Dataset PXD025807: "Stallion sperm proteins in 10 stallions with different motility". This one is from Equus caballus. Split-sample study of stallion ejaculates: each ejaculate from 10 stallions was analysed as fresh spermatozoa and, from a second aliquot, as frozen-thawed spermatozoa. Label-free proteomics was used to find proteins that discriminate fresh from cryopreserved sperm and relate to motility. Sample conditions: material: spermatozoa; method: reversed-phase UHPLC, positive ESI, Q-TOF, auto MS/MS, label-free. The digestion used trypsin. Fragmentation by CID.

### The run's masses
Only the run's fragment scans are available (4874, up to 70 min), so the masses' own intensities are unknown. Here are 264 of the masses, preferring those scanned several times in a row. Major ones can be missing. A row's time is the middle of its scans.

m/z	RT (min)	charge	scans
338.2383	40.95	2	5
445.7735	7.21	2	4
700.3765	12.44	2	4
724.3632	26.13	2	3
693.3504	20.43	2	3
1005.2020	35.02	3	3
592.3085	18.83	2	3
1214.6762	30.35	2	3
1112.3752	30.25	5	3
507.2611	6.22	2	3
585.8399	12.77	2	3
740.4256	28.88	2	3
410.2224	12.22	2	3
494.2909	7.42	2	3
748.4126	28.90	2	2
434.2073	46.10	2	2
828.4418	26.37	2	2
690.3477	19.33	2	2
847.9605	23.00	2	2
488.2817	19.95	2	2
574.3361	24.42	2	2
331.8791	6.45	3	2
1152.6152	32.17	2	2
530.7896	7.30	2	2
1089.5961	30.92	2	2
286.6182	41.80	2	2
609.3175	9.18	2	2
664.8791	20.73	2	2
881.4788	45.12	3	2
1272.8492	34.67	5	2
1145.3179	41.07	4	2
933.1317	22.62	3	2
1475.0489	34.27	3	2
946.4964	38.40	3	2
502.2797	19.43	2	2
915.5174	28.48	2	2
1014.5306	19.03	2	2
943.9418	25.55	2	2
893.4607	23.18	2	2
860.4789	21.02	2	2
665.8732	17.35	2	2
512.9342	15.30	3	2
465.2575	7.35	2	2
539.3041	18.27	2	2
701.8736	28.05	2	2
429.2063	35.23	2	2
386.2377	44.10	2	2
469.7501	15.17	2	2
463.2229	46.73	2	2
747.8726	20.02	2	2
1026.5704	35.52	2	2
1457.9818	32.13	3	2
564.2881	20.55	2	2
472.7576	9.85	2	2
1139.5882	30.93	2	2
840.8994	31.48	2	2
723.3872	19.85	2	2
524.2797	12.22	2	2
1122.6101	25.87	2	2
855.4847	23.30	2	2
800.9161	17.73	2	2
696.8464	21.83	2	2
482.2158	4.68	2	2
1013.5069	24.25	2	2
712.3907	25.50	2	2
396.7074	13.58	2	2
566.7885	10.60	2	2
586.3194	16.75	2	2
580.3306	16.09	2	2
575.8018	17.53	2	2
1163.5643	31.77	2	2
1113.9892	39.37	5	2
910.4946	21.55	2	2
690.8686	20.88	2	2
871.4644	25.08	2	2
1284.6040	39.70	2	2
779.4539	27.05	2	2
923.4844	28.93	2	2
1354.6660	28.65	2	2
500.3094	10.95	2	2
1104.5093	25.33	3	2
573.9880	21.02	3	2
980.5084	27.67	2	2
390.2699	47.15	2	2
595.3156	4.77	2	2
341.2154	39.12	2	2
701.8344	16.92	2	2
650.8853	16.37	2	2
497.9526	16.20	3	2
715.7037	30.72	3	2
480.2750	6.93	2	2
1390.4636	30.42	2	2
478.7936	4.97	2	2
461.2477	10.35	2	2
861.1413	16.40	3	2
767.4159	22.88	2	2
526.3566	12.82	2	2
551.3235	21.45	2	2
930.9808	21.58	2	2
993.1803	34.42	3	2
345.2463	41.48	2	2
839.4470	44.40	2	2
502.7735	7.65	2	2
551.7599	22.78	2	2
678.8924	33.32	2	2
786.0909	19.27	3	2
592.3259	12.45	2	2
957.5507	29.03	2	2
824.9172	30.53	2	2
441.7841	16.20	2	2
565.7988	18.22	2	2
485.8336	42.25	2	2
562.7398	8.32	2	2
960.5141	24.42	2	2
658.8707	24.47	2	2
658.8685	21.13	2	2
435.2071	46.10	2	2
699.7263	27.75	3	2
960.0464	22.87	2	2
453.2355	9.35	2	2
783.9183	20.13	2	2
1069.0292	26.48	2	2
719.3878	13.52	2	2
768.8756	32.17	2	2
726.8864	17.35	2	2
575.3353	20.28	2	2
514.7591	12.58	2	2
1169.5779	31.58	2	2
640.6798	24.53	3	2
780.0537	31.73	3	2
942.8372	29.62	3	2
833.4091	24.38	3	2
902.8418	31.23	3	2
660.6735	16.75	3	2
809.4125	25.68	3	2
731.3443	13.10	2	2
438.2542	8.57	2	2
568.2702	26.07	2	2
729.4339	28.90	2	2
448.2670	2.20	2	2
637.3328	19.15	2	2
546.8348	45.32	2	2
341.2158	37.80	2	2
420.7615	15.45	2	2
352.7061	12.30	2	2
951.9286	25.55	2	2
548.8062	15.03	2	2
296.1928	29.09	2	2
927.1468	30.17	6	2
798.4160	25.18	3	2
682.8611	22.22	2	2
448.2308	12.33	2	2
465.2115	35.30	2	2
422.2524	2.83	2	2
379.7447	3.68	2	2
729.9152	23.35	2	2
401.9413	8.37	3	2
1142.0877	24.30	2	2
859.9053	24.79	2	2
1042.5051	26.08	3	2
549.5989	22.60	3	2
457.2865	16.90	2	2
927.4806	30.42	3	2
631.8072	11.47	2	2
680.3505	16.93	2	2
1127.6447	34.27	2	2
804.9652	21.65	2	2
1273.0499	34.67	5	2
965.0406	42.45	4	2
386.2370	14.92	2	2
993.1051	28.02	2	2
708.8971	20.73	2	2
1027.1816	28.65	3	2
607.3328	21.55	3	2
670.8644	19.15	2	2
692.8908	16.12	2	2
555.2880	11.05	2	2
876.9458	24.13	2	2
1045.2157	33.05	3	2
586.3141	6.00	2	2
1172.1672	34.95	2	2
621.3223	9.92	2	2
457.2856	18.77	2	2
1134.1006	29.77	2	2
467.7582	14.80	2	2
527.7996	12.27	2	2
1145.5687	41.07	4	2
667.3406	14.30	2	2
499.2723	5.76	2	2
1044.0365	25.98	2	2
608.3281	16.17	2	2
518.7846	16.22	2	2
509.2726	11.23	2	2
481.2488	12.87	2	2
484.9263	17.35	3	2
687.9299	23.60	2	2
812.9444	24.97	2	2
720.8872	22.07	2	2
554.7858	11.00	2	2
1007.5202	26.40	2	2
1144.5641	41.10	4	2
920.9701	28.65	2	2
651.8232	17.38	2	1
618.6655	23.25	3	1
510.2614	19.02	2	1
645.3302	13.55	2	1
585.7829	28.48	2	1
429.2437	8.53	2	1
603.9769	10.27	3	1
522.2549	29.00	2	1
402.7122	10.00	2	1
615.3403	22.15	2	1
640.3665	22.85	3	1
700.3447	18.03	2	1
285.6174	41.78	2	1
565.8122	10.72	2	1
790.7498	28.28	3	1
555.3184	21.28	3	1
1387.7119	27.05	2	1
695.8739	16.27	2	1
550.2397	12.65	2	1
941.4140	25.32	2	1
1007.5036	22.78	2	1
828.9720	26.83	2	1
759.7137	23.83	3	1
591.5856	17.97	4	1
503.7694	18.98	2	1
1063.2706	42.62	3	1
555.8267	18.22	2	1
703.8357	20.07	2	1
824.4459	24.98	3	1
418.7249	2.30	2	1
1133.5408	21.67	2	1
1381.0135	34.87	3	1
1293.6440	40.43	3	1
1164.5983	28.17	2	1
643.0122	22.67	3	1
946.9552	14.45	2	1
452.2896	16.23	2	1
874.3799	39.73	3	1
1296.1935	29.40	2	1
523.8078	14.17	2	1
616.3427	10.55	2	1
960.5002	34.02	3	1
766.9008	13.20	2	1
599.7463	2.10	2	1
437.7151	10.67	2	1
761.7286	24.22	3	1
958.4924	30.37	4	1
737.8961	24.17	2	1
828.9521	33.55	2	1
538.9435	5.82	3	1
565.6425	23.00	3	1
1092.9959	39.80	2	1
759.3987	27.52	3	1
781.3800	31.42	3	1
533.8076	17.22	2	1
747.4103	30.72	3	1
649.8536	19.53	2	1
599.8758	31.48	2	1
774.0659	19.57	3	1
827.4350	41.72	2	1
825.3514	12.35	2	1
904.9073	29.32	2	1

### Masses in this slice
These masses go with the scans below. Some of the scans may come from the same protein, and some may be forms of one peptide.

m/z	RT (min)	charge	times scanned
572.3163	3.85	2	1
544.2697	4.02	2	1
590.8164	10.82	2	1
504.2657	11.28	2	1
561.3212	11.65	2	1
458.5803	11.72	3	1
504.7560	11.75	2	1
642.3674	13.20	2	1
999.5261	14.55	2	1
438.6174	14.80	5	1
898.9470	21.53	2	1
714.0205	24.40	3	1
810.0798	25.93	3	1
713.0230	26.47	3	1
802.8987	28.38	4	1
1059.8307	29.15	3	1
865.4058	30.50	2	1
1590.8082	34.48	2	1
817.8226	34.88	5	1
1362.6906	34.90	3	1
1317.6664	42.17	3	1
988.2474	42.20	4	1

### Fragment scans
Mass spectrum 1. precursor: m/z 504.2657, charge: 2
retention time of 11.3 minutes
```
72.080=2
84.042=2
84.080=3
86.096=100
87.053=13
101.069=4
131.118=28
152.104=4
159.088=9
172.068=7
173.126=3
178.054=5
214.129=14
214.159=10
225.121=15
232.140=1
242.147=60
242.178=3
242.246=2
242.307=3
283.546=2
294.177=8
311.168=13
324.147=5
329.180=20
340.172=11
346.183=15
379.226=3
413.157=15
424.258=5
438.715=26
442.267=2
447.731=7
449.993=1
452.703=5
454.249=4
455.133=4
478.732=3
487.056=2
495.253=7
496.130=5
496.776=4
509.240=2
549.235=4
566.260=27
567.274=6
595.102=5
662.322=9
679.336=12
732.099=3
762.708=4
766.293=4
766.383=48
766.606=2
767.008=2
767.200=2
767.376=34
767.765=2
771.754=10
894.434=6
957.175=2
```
Peak assignments: 86.096 -> L/I immonium; 101.069 -> Q immonium; 214.129 -> y2-H2O; 214.159 -> a2; 225.121 -> b2-NH3; 232.140 -> y2; 242.147 -> b2; 311.168 -> b3-H2O; 329.180 -> b3; 346.183 -> y3; 424.258 -> b4-H2O; 438.715 -> y8-H2O++; 442.267 -> b4; 447.731 -> y8++; 495.253 -> precursor-H2O++; 509.240 -> y4; 549.235 -> y5-NH3; 566.260 -> y5; 662.322 -> y6-NH3; 766.383 -> y7; 894.434 -> y8
Proposed peptide: LQSLGYNGR
How sure: 99%
Alternative assignments: none

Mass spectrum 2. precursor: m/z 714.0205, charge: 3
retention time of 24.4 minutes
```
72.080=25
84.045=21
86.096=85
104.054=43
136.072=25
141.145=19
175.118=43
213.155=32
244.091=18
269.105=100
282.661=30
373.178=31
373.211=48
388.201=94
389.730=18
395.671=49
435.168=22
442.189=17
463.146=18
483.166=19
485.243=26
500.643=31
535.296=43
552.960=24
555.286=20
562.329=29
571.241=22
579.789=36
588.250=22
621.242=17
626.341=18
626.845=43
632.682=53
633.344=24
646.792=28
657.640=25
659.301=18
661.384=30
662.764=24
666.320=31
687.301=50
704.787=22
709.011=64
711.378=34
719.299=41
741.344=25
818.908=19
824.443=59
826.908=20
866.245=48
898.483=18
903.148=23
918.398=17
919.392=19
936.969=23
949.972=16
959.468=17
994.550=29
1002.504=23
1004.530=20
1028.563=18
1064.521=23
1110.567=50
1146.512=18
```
Peak assignments: 72.080 -> V immonium; 84.045 -> Q-NH3 immonium; 86.096 -> L/I immonium; 104.054 -> M immonium; 175.118 -> y1; 269.105 -> b2; 388.201 -> int(GAMK); 395.671 -> b7++; 555.286 -> y10++; 588.250 -> b5; 661.384 -> y6; 711.378 -> y13++; 719.299 -> b6; 824.443 -> y7; 918.398 -> b8; 994.550 -> y9; 1146.512 -> b10
Proposed peptide: HMGYVMAQLDGLYVGAMKR
How sure: 99%
Alternative assignments: none

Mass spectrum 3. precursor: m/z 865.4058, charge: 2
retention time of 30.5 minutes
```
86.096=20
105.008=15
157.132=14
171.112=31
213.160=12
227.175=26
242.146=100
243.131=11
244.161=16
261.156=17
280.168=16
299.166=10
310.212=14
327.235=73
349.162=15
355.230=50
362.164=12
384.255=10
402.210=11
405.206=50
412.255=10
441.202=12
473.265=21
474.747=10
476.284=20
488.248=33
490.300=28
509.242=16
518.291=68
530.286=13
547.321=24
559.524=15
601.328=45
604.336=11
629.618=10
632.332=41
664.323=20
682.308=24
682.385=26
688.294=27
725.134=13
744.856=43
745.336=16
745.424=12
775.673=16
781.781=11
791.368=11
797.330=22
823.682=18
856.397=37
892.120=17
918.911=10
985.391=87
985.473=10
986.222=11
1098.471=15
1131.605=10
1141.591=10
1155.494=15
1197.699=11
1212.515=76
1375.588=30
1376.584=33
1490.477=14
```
Peak assignments: 86.096 -> L/I immonium; 171.112 -> b2; 242.146 -> b3; 327.235 -> a4; 349.162 -> y3; 355.230 -> b4; 405.206 -> int(ALYG); 490.300 -> a5; 518.291 -> b5; 604.336 -> a7; 632.332 -> b7; 682.308 -> y5; 688.294 -> y12++; 745.424 -> b8; 797.330 -> y6; 856.397 -> precursor-H2O++; 985.391 -> y8; 1098.471 -> y9; 1155.494 -> y10; 1212.515 -> y11; 1375.588 -> y12; 1376.584 -> y12 isotope
Proposed peptide: GLALYGGLGMDFWCAR
How sure: 99%
Alternative assignments: none

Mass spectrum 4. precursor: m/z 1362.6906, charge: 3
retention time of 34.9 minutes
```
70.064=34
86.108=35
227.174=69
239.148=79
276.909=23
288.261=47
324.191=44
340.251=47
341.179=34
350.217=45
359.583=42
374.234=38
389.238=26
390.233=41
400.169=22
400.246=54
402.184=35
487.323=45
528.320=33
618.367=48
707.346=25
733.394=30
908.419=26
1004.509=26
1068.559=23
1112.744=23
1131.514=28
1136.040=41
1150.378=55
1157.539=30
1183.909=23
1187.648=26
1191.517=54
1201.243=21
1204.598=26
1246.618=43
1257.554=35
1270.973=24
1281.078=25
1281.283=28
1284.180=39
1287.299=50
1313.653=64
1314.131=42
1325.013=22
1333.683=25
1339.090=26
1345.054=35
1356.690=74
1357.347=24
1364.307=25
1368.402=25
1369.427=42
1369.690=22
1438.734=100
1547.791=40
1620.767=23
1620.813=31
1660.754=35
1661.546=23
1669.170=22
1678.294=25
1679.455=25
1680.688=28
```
Peak assignments: no assignments
Proposed peptide: unknown

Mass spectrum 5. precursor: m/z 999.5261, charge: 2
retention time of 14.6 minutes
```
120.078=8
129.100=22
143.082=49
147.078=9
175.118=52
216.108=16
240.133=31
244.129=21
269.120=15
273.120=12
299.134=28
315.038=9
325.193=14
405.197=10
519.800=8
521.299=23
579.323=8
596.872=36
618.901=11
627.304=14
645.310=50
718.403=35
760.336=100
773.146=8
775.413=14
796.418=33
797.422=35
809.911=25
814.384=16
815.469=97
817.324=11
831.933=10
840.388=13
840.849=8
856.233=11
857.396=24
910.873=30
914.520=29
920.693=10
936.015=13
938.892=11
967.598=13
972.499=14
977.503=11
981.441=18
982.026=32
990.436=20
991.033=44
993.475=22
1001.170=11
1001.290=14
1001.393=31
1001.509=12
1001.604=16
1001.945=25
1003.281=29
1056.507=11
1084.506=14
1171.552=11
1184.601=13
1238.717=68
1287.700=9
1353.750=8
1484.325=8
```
Peak assignments: 143.082 -> b2; 175.118 -> y1; 269.120 -> b4-H2O; 627.304 -> b7-H2O; 645.310 -> b7; 760.336 -> b8; 797.422 -> y14-NH3++; 815.469 -> y7; 840.388 -> b9-NH3; 857.396 -> b9; 991.033 -> precursor-NH3++; 1084.506 -> b11; 1238.717 -> y11; 1353.750 -> y12
Proposed peptide: AASGTKEDPNLVPSITNKR
How sure: 90%
Alternative assignments: none

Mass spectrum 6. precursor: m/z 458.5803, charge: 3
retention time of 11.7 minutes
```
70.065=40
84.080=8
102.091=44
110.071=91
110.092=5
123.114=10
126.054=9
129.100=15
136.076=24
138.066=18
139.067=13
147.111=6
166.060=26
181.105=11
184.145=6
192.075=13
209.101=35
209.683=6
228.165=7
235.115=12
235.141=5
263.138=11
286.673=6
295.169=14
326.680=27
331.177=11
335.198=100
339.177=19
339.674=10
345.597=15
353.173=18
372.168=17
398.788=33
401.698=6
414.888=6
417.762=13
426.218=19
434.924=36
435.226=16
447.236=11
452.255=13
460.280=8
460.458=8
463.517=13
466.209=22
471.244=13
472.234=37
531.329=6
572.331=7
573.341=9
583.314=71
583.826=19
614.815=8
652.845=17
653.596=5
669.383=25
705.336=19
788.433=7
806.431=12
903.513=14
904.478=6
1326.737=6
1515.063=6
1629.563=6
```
Peak assignments: 70.065 -> P immonium; 84.080 -> K-NH3 immonium; 110.071 -> H immonium; 129.100 -> y1-H2O; 136.076 -> Y immonium; 147.111 -> y1; 181.105 -> a2; 209.101 -> b2; 235.115 -> int(PH); 235.141 -> int(YV-CO); 263.138 -> int(YV); 286.673 -> y5++; 326.680 -> y6-NH3++; 335.198 -> y6++; 353.173 -> b6++; 372.168 -> b3; 401.698 -> b7++; 452.255 -> y8++; 471.244 -> b4; 572.331 -> y5; 583.314 -> y10++; 669.383 -> y6; 705.336 -> b6; 788.433 -> y7-H2O; 806.431 -> y7; 903.513 -> y8
Proposed peptide: AHYVPHPPINTK
How sure: 99%
Alternative assignments: none

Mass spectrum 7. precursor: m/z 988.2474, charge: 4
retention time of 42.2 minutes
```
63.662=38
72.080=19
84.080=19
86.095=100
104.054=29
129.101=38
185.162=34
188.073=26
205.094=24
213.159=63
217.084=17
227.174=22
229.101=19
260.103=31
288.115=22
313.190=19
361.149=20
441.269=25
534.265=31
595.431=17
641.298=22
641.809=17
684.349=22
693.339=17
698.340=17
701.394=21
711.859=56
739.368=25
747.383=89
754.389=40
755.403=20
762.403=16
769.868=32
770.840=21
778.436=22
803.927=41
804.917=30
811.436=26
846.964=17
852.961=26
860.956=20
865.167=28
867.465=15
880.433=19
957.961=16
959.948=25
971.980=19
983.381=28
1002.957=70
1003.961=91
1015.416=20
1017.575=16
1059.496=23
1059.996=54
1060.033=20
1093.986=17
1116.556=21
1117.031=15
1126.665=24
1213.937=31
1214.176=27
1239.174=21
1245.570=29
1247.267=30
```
Peak assignments: 72.080 -> V immonium; 84.080 -> K-NH3 immonium; 86.095 -> L/I immonium; 104.054 -> M immonium; 185.162 -> a2; 205.094 -> y1; 213.159 -> b2; 288.115 -> int(TDA); 361.149 -> int(LSC[+57.0215]); 441.269 -> b4; 693.339 -> y5; 711.859 -> b13++; 747.383 -> b14++; 778.436 -> b7; 803.927 -> b15++; 1002.957 -> y17++; 1059.496 -> y18++; 1059.996 -> y18++ isotope; 1245.570 -> y10
Proposed peptide: VLVETVHPSMLTDALLLLSC[+57.0215]LSQLAHDDGKPMFIW
How sure: 90%
Alternative assignments: none

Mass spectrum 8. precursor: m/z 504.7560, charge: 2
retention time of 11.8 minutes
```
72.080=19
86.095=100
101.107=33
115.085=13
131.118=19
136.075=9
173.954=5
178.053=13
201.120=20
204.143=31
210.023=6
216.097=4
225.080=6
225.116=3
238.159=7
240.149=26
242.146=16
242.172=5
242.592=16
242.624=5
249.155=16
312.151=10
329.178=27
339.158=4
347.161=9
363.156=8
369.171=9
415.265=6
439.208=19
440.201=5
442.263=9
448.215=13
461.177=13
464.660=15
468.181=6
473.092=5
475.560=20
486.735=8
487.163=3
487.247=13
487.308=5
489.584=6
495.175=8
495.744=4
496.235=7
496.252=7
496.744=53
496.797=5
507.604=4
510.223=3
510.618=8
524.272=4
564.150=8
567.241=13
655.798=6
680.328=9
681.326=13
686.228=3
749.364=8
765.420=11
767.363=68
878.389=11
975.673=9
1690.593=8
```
Compared with scan 1, this peptide measures about 0.98 Da heavier. The peaks in common include scan 1's b2, b3 and b4. Shifted by that mass, divided by the ion's charge: that scan's y3 to 347.161, y4 to 510.223, y5 to 567.241, y7 to 767.363, y8++ to 448.215.
Peak assignments: 86.095 -> L/I immonium; 136.075 -> Y immonium; 242.146 -> b2; 312.151 -> b3-NH3; 329.178 -> b3; 347.161 -> y3; 439.208 -> y8-H2O++; 442.263 -> b4; 448.215 -> y8++; 495.744 -> precursor-H2O++; 496.252 -> precursor-NH3++; 510.223 -> y4; 567.241 -> y5; 680.328 -> y6; 749.364 -> y7-H2O; 767.363 -> y7; 878.389 -> y8-NH3
Proposed peptide: LQSLGYN[+0.9840]GR
How sure: 75%
Alternative assignments: none

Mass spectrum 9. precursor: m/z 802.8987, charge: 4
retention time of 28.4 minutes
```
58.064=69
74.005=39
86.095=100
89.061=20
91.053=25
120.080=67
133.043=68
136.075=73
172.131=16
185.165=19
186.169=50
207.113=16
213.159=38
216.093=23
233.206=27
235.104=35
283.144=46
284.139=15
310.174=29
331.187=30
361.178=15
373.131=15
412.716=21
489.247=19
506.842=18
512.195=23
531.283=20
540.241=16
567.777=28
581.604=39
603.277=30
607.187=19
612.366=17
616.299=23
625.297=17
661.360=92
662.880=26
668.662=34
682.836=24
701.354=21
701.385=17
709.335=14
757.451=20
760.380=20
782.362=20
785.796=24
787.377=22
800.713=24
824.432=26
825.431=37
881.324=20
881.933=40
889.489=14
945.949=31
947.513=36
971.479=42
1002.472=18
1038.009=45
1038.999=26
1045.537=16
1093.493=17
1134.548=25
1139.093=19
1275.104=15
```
Peak assignments: 86.095 -> L/I immonium; 120.080 -> F immonium; 136.075 -> Y immonium; 331.187 -> y5++; 373.131 -> int(N[+0.9840]QE); 412.716 -> y6++; 567.777 -> y8++; 616.299 -> b11-H2O++; 625.297 -> b11++; 661.360 -> y5; 668.662 -> b18+++; 701.354 -> b13-H2O++; 824.432 -> y6; 945.949 -> b17++; 971.479 -> y16-H2O++; 1002.472 -> b18++; 1038.009 -> b19++; 1134.548 -> y8
Proposed peptide: EGIHAQQKEPMIGVN[+0.9840]QELAYFYPELFR
How sure: 20%
Alternative assignments: EGIHAQ[+0.9840]QKEPMIGVNQELAYFYPELFR [10%]; EGIHAQQ[+0.9840]KEPMIGVNQELAYFYPELFR [10%]; EGIHAQQKEPMIGVNQ[+0.9840]ELAYFYPELFR [10%]
These differ only in where the modification sits.

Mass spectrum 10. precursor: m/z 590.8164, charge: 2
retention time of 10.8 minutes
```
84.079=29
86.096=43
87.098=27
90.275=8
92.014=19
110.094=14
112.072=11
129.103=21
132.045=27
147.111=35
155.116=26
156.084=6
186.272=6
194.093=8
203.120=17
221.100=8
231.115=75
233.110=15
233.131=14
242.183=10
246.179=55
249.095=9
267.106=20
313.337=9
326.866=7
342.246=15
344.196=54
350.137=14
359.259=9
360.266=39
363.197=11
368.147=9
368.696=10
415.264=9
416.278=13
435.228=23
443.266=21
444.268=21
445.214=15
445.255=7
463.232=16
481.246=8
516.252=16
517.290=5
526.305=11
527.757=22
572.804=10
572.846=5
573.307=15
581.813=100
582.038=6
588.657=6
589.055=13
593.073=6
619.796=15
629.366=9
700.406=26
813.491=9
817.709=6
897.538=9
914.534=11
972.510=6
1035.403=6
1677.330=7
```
Peak assignments: 86.096 -> L/I immonium; 249.095 -> b2-H2O; 267.106 -> b2; 350.137 -> b3-H2O; 368.147 -> b3; 463.232 -> b4-H2O; 481.246 -> b4; 517.290 -> y9-H2O++; 526.305 -> y9++; 581.813 -> precursor-H2O++; 629.366 -> y5; 700.406 -> y6; 813.491 -> y7; 914.534 -> y8
Proposed peptide: EHTLAVQVQR
How sure: 90%
Alternative assignments: none

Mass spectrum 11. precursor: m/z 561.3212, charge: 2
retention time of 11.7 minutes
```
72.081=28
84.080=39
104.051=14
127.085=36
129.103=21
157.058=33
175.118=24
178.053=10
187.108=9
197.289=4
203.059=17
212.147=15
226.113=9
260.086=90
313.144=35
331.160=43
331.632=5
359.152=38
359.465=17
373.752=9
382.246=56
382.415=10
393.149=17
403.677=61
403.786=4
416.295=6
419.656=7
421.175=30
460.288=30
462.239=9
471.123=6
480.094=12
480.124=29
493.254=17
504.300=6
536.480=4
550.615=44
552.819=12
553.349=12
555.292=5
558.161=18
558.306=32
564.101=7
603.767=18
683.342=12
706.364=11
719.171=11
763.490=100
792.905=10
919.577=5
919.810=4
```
Peak assignments: 72.081 -> V immonium; 84.080 -> K-NH3 immonium; 175.118 -> y1; 260.086 -> b3; 331.160 -> a4; 359.152 -> b4; 382.246 -> y6++; 416.295 -> y3; 460.288 -> y8++; 552.819 -> precursor-NH3++; 553.349 -> y4; 706.364 -> b7; 763.490 -> y6; 919.577 -> y8
Proposed peptide: SDGVPIHLKR
How sure: 99%
Alternative assignments: none

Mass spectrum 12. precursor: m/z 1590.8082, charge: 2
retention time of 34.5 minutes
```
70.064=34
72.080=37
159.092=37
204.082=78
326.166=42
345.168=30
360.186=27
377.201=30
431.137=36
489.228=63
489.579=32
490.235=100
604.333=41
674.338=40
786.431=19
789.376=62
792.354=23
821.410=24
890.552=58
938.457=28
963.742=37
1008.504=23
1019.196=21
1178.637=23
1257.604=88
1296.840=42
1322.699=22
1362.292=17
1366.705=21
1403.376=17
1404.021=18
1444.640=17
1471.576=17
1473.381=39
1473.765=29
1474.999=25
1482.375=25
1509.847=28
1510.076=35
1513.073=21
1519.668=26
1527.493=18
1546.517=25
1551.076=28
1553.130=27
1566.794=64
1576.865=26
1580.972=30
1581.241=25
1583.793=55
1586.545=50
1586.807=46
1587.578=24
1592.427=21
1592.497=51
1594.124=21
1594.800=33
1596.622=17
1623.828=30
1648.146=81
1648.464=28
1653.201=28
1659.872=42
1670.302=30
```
Peak assignments: no assignments
Proposed peptide: unknown

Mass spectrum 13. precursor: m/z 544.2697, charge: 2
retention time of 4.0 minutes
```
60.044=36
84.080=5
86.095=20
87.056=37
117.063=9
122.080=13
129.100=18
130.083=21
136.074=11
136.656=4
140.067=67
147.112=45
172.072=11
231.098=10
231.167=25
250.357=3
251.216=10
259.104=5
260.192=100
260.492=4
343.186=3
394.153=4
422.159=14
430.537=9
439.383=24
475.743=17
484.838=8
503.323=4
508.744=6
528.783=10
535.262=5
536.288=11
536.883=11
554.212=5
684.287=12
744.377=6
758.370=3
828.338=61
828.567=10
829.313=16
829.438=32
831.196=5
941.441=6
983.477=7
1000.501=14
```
Peak assignments: 60.044 -> a1; 84.080 -> K-NH3 immonium; 86.095 -> L/I immonium; 117.063 -> a2; 129.100 -> y1-H2O; 130.083 -> y1-NH3; 136.074 -> Y immonium; 147.112 -> y1; 172.072 -> int(GN); 259.104 -> b3; 260.192 -> y2; 422.159 -> b4; 503.323 -> y4; 535.262 -> precursor-H2O++; 828.338 -> b7; 829.438 -> y6; 941.441 -> b8; 983.477 -> y8-NH3; 1000.501 -> y8
Proposed peptide: SGNYYKDIK
How sure: 99%
Alternative assignments: none

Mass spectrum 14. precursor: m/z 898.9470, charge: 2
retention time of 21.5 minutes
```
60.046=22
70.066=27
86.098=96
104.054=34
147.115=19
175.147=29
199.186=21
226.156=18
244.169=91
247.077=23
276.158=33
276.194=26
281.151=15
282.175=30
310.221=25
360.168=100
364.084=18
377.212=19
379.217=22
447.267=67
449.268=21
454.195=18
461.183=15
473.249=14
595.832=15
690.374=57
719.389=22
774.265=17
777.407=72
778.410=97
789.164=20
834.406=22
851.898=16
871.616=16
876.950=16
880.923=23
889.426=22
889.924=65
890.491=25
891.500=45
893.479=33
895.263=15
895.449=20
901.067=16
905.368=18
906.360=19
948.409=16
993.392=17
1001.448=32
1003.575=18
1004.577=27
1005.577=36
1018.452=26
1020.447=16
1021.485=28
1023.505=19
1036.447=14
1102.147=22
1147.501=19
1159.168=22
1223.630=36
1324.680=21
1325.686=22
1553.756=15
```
Peak assignments: 60.046 -> S immonium; 70.066 -> P immonium; 86.098 -> L/I immonium; 104.054 -> M immonium; 147.115 -> y1; 244.169 -> y2; 247.077 -> b2; 360.168 -> b3; 473.249 -> b4; 719.389 -> y12++; 895.449 -> y7; 1023.505 -> y8; 1223.630 -> y10; 1324.680 -> y11; 1325.686 -> y11 isotope; 1553.756 -> b13
Proposed peptide: MDLLTTVQSHYTYPK
How sure: 90%
Alternative assignments: none

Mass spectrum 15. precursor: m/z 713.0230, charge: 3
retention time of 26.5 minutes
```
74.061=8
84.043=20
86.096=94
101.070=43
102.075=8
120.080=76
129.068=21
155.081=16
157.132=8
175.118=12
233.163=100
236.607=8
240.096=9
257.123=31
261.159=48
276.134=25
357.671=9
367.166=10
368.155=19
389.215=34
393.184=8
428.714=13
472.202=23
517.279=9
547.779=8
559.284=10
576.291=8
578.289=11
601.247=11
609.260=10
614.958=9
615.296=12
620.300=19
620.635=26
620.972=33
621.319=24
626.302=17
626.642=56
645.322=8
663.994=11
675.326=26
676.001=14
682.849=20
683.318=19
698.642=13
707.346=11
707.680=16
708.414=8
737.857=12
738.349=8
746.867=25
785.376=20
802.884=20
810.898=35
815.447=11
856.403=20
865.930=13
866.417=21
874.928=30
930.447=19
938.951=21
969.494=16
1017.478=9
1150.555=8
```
Peak assignments: 74.061 -> T immonium; 84.043 -> E-H2O immonium; 86.096 -> L/I immonium; 101.070 -> Q immonium; 102.075 -> Q immonium isotope; 120.080 -> F immonium; 175.118 -> y1; 233.163 -> a2; 236.607 -> y3++; 257.123 -> int(QQ); 261.159 -> b2; 276.134 -> int(FQ); 357.671 -> y5++; 389.215 -> b3; 393.184 -> y6++; 428.714 -> y7++; 472.202 -> y3; 517.279 -> b4; 601.247 -> y4; 626.302 -> y15+++; 675.326 -> y16+++; 682.849 -> y11++; 707.346 -> precursor-NH3+++; 707.680 -> precursor-NH3+++ isotope; 737.857 -> y12-H2O++; 738.349 -> y12-NH3++; 746.867 -> y12++; 785.376 -> y6; 810.898 -> y13++; 856.403 -> y7; 865.930 -> y14-H2O++; 866.417 -> y14-NH3++; 874.928 -> y14++; 930.447 -> y15-NH3++; 938.951 -> y15++; 969.494 -> y8; 1150.555 -> b9-H2O
Proposed peptide: LFQQQQFTFIAALEHC[+57.0215]R
How sure: 99%
Alternative assignments: none

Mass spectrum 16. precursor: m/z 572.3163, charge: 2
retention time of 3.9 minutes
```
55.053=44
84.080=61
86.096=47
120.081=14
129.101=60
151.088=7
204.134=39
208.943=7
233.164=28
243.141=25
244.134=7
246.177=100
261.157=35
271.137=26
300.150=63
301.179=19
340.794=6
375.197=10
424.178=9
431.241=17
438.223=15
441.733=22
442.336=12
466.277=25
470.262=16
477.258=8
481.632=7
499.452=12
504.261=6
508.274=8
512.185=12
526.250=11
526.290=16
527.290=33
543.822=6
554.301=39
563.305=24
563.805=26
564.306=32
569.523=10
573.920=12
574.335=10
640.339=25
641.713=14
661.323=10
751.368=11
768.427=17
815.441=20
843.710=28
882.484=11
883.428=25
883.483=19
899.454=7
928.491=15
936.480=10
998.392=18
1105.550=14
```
Peak assignments: 84.080 -> K-NH3 immonium; 86.096 -> L/I immonium; 120.081 -> F immonium; 129.101 -> y1-H2O; 204.134 -> y2; 233.164 -> a2; 261.157 -> b2; 301.179 -> y3; 375.197 -> b3; 441.733 -> y9++; 470.262 -> b9++; 526.290 -> y6; 527.290 -> y6 isotope; 563.305 -> precursor-NH3++; 563.805 -> precursor-NH3++ isotope; 564.306 -> precursor-NH3++ 2nd isotope; 640.339 -> y7; 768.427 -> y8; 882.484 -> y9; 883.483 -> y9 isotope
Proposed peptide: FLNKNPAGPGK via the M+1 peak
How sure: 99%
Alternative assignments: none

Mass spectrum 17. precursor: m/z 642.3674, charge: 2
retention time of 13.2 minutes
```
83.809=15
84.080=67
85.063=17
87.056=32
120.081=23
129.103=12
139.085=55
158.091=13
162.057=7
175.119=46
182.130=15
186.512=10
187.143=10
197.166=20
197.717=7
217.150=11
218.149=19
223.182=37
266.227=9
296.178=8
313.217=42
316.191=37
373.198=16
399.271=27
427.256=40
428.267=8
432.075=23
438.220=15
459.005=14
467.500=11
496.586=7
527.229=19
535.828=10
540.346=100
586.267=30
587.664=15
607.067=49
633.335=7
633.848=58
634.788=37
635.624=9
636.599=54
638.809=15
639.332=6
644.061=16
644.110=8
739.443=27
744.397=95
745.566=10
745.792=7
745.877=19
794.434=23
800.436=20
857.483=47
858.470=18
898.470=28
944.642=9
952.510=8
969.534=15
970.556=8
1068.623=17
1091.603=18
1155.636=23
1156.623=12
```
Peak assignments: 84.080 -> K-NH3 immonium; 87.056 -> N immonium; 158.091 -> y1-NH3; 175.119 -> y1; 182.130 -> b2-H2O; 399.271 -> a4; 427.256 -> b4; 540.346 -> b5; 633.848 -> precursor-NH3++; 744.397 -> y7; 857.483 -> y8; 970.556 -> y9; 1091.603 -> b11-H2O; 1155.636 -> y11
Proposed peptide: KANILPATSVNR
How sure: 90%
Alternative assignments: none

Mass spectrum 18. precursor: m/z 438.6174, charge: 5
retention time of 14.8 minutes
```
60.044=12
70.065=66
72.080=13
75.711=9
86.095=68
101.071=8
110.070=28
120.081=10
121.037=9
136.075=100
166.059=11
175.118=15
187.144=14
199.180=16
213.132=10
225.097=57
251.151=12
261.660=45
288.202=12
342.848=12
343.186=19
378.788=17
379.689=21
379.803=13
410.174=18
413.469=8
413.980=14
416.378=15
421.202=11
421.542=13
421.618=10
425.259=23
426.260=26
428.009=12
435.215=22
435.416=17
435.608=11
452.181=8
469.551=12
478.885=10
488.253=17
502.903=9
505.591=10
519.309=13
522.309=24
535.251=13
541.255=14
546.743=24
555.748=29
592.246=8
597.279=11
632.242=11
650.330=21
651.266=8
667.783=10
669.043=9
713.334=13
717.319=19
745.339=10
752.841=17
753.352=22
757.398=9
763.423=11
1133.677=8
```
Peak assignments: 60.044 -> a1; 70.065 -> P immonium; 72.080 -> V immonium; 86.095 -> L/I immonium; 101.071 -> Q immonium; 110.070 -> H immonium; 120.081 -> F immonium; 136.075 -> Y immonium; 175.118 -> y1; 213.132 -> y3++; 225.097 -> b2; 261.660 -> y4++; 288.202 -> y2; 343.186 -> y5++; 410.174 -> b4; 425.259 -> y3; 435.215 -> precursor-NH3^5; 435.416 -> precursor-NH3^5 isotope; 522.309 -> y4; 667.783 -> b11++; 717.319 -> b12++; 752.841 -> b13++; 757.398 -> y12++
Proposed peptide: SHQGEHERPEFVAYPHLR
How sure: 99%
Alternative assignments: none

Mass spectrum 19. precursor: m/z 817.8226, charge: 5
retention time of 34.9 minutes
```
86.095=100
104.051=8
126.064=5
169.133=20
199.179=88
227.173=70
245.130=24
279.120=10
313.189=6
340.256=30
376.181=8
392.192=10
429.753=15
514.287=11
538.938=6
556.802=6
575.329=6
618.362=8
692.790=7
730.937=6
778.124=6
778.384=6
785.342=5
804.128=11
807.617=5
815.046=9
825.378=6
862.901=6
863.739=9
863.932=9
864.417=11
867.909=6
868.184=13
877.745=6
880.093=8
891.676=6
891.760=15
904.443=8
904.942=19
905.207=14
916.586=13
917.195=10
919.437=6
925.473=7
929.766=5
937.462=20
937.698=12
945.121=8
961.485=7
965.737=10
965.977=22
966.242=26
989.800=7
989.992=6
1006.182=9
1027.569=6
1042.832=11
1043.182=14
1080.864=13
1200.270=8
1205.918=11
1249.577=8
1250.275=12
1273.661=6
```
Peak assignments: 86.095 -> L/I immonium; 104.051 -> M immonium; 199.179 -> a2; 227.173 -> b2; 340.256 -> b3; 376.181 -> int(FLD); 514.287 -> y9++; 618.362 -> b5; 1027.569 -> y9; 1042.832 -> y27+++
Proposed peptide: ILLMFLDIC[+57.0215]TELSKLC[+57.0215]QHFEALHSGTPVTNNLLEK
How sure: 60%
Alternative assignments: none

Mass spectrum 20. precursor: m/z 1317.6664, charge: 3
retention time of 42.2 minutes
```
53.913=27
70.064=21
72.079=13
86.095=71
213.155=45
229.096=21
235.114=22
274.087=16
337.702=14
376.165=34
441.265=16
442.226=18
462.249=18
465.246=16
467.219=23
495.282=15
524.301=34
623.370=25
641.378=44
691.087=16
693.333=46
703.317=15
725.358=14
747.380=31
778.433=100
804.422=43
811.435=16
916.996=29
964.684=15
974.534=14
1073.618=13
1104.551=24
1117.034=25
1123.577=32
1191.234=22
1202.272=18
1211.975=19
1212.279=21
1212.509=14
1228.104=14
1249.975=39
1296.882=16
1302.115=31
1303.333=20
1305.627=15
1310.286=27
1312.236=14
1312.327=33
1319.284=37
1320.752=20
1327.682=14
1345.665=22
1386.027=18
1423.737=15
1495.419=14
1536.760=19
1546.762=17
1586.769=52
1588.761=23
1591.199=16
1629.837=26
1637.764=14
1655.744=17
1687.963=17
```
Peak assignments: 70.064 -> P immonium; 72.079 -> V immonium; 86.095 -> L/I immonium; 213.155 -> b2; 376.165 -> int(PMF); 441.265 -> b4; 465.246 -> y3; 467.219 -> int(ETVH); 524.301 -> b5-H2O; 623.370 -> b6-H2O; 641.378 -> b6; 693.333 -> y5; 747.380 -> b14++; 778.433 -> b7; 916.996 -> b17++; 1536.760 -> b28++; 1586.769 -> y28++
Proposed peptide: VLVETVHPSMLTDALLLLSC[+57.0215]LSQLAHDDGKPMFIW via the M+1 peak
How sure: 60%
Alternative assignments: none

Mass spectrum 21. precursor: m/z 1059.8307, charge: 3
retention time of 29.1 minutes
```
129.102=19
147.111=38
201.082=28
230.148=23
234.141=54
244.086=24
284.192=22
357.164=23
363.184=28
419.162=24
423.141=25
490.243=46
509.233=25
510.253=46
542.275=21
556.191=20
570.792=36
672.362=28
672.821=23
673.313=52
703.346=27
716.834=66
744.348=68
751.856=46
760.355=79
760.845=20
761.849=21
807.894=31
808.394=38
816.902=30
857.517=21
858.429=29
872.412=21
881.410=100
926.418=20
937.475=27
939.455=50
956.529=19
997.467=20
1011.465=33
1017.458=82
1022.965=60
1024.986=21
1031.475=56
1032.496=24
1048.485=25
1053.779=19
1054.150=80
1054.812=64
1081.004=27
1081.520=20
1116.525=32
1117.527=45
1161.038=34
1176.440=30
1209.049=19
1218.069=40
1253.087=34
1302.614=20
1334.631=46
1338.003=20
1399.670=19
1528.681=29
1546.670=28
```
Peak assignments: 129.102 -> y1-H2O; 147.111 -> y1; 234.141 -> y2; 363.184 -> y3; 509.233 -> y8++; 510.253 -> y4; 542.275 -> b10++; 673.313 -> y5; 716.834 -> b13++; 744.348 -> y6; 751.856 -> b14-NH3++; 760.355 -> b14++; 807.894 -> b15-H2O++; 808.394 -> b15-NH3++; 816.902 -> b15++; 872.412 -> b16-H2O++; 881.410 -> b16++; 1017.458 -> y8; 1022.965 -> b18-NH3++; 1031.475 -> b18++; 1054.150 -> precursor-NH3+++; 1081.004 -> b19++; 1116.525 -> y9; 1161.038 -> b20++; 1209.049 -> b21-NH3++; 1253.087 -> b22++; 1302.614 -> y10; 1334.631 -> b23++; 1528.681 -> y12-NH3
Proposed peptide: KLHEGGLSNFEGYSLENWVC[+57.0215]LAYFESK
How sure: 99%
Alternative assignments: none

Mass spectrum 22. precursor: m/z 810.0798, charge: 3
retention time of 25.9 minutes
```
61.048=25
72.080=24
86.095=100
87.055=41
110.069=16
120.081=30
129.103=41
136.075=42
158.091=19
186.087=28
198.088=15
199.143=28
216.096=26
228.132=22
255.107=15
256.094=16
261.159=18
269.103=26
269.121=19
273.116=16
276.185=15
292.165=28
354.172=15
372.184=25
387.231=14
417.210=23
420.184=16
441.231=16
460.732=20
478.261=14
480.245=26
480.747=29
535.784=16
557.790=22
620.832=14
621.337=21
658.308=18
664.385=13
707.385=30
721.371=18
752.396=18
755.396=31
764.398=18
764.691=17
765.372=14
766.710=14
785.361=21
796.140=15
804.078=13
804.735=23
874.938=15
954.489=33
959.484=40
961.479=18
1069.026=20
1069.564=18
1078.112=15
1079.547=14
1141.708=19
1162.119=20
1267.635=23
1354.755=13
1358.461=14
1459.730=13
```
Peak assignments: 86.095 -> L/I immonium; 110.069 -> H immonium; 120.081 -> F immonium; 136.075 -> Y immonium; 158.091 -> y1-NH3; 292.165 -> b2; 721.371 -> b11-H2O++; 785.361 -> y6; 804.078 -> precursor-H2O+++; 874.938 -> y14++; 1069.026 -> y17++; 1459.730 -> b11
Proposed peptide: YKLFQQQQFTFIAALEHC[+57.0215]R
How sure: 60%
Alternative assignments: none

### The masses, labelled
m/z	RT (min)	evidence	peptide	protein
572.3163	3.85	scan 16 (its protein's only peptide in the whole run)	FLNKNPAGPGK via the M+1 peak	RSPH1 (rests on one peptide)
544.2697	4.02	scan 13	SGNYYKDIK	Equatorin (A0A9L0TDE5)
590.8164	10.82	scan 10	EHTLAVQVQR	CFAP45
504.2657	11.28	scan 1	LQSLGYNGR	SPATC1
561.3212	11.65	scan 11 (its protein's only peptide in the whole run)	SDGVPIHLKR	COX7A2L (rests on one peptide)
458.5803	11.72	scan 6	AHYVPHPPINTK	SAXO1
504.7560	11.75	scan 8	LQSLGYN[+0.9840]GR (uncertain)	SPATC1, if the peptide is right
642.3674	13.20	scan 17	KANILPATSVNR	CFAP45
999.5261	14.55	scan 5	AASGTKEDPNLVPSITNKR	ANKRD23
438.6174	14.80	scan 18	SHQGEHERPEFVAYPHLR	COX6A1
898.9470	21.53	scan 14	MDLLTTVQSHYTYPK	SAXO1
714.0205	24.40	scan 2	HMGYVMAQLDGLYVGAMKR	PLBD1
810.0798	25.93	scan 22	YKLFQQQQFTFIAALEHC[+57.0215]R (uncertain)	SPACA9, if the peptide is right
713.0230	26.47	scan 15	LFQQQQFTFIAALEHC[+57.0215]R	SPACA9
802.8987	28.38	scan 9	EGIHAQQKEPMIGVN[+0.9840]QELAYFYPELFR (only a guess)	CSN1S1 of Bos taurus, a contaminant, if the peptide is right
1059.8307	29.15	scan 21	KLHEGGLSNFEGYSLENWVC[+57.0215]LAYFESK	LYZL4
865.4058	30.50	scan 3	GLALYGGLGMDFWCAR	ACRBP
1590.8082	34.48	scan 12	no label	-
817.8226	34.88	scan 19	ILLMFLDIC[+57.0215]TELSKLC[+57.0215]QHFEALHSGTPVTNNLLEK (uncertain)	SPACA9, if the peptide is right
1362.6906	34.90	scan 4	no label	-
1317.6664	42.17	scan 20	VLVETVHPSMLTDALLLLSC[+57.0215]LSQLAHDDGKPMFIW via the M+1 peak (uncertain)	SPATC1, if the peptide is right
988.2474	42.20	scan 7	VLVETVHPSMLTDALLLLSC[+57.0215]LSQLAHDDGKPMFIW	SPATC1

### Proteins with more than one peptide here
- Scans 1 and 7: 2 peptides of Spermatogenesis and centriole associated 1 (SPATC1, A0A9L0TIY4). These scans cover residues 546-554 and 592-626 of its 626 residues. Scans 8 and 20 may belong here too.
- Scans 6 and 14: 2 peptides of Stabilizer of axonemal microtubules 1 (SAXO1, A0A5F5PLW0). These scans cover residues 304-318 and 379-390 of its 477 residues.
- Scans 10 and 17: 2 peptides of Cilia and flagella associated protein 45 (CFAP45, F7C446). These scans cover residues 430-439 and 539-550 of its 1031 residues.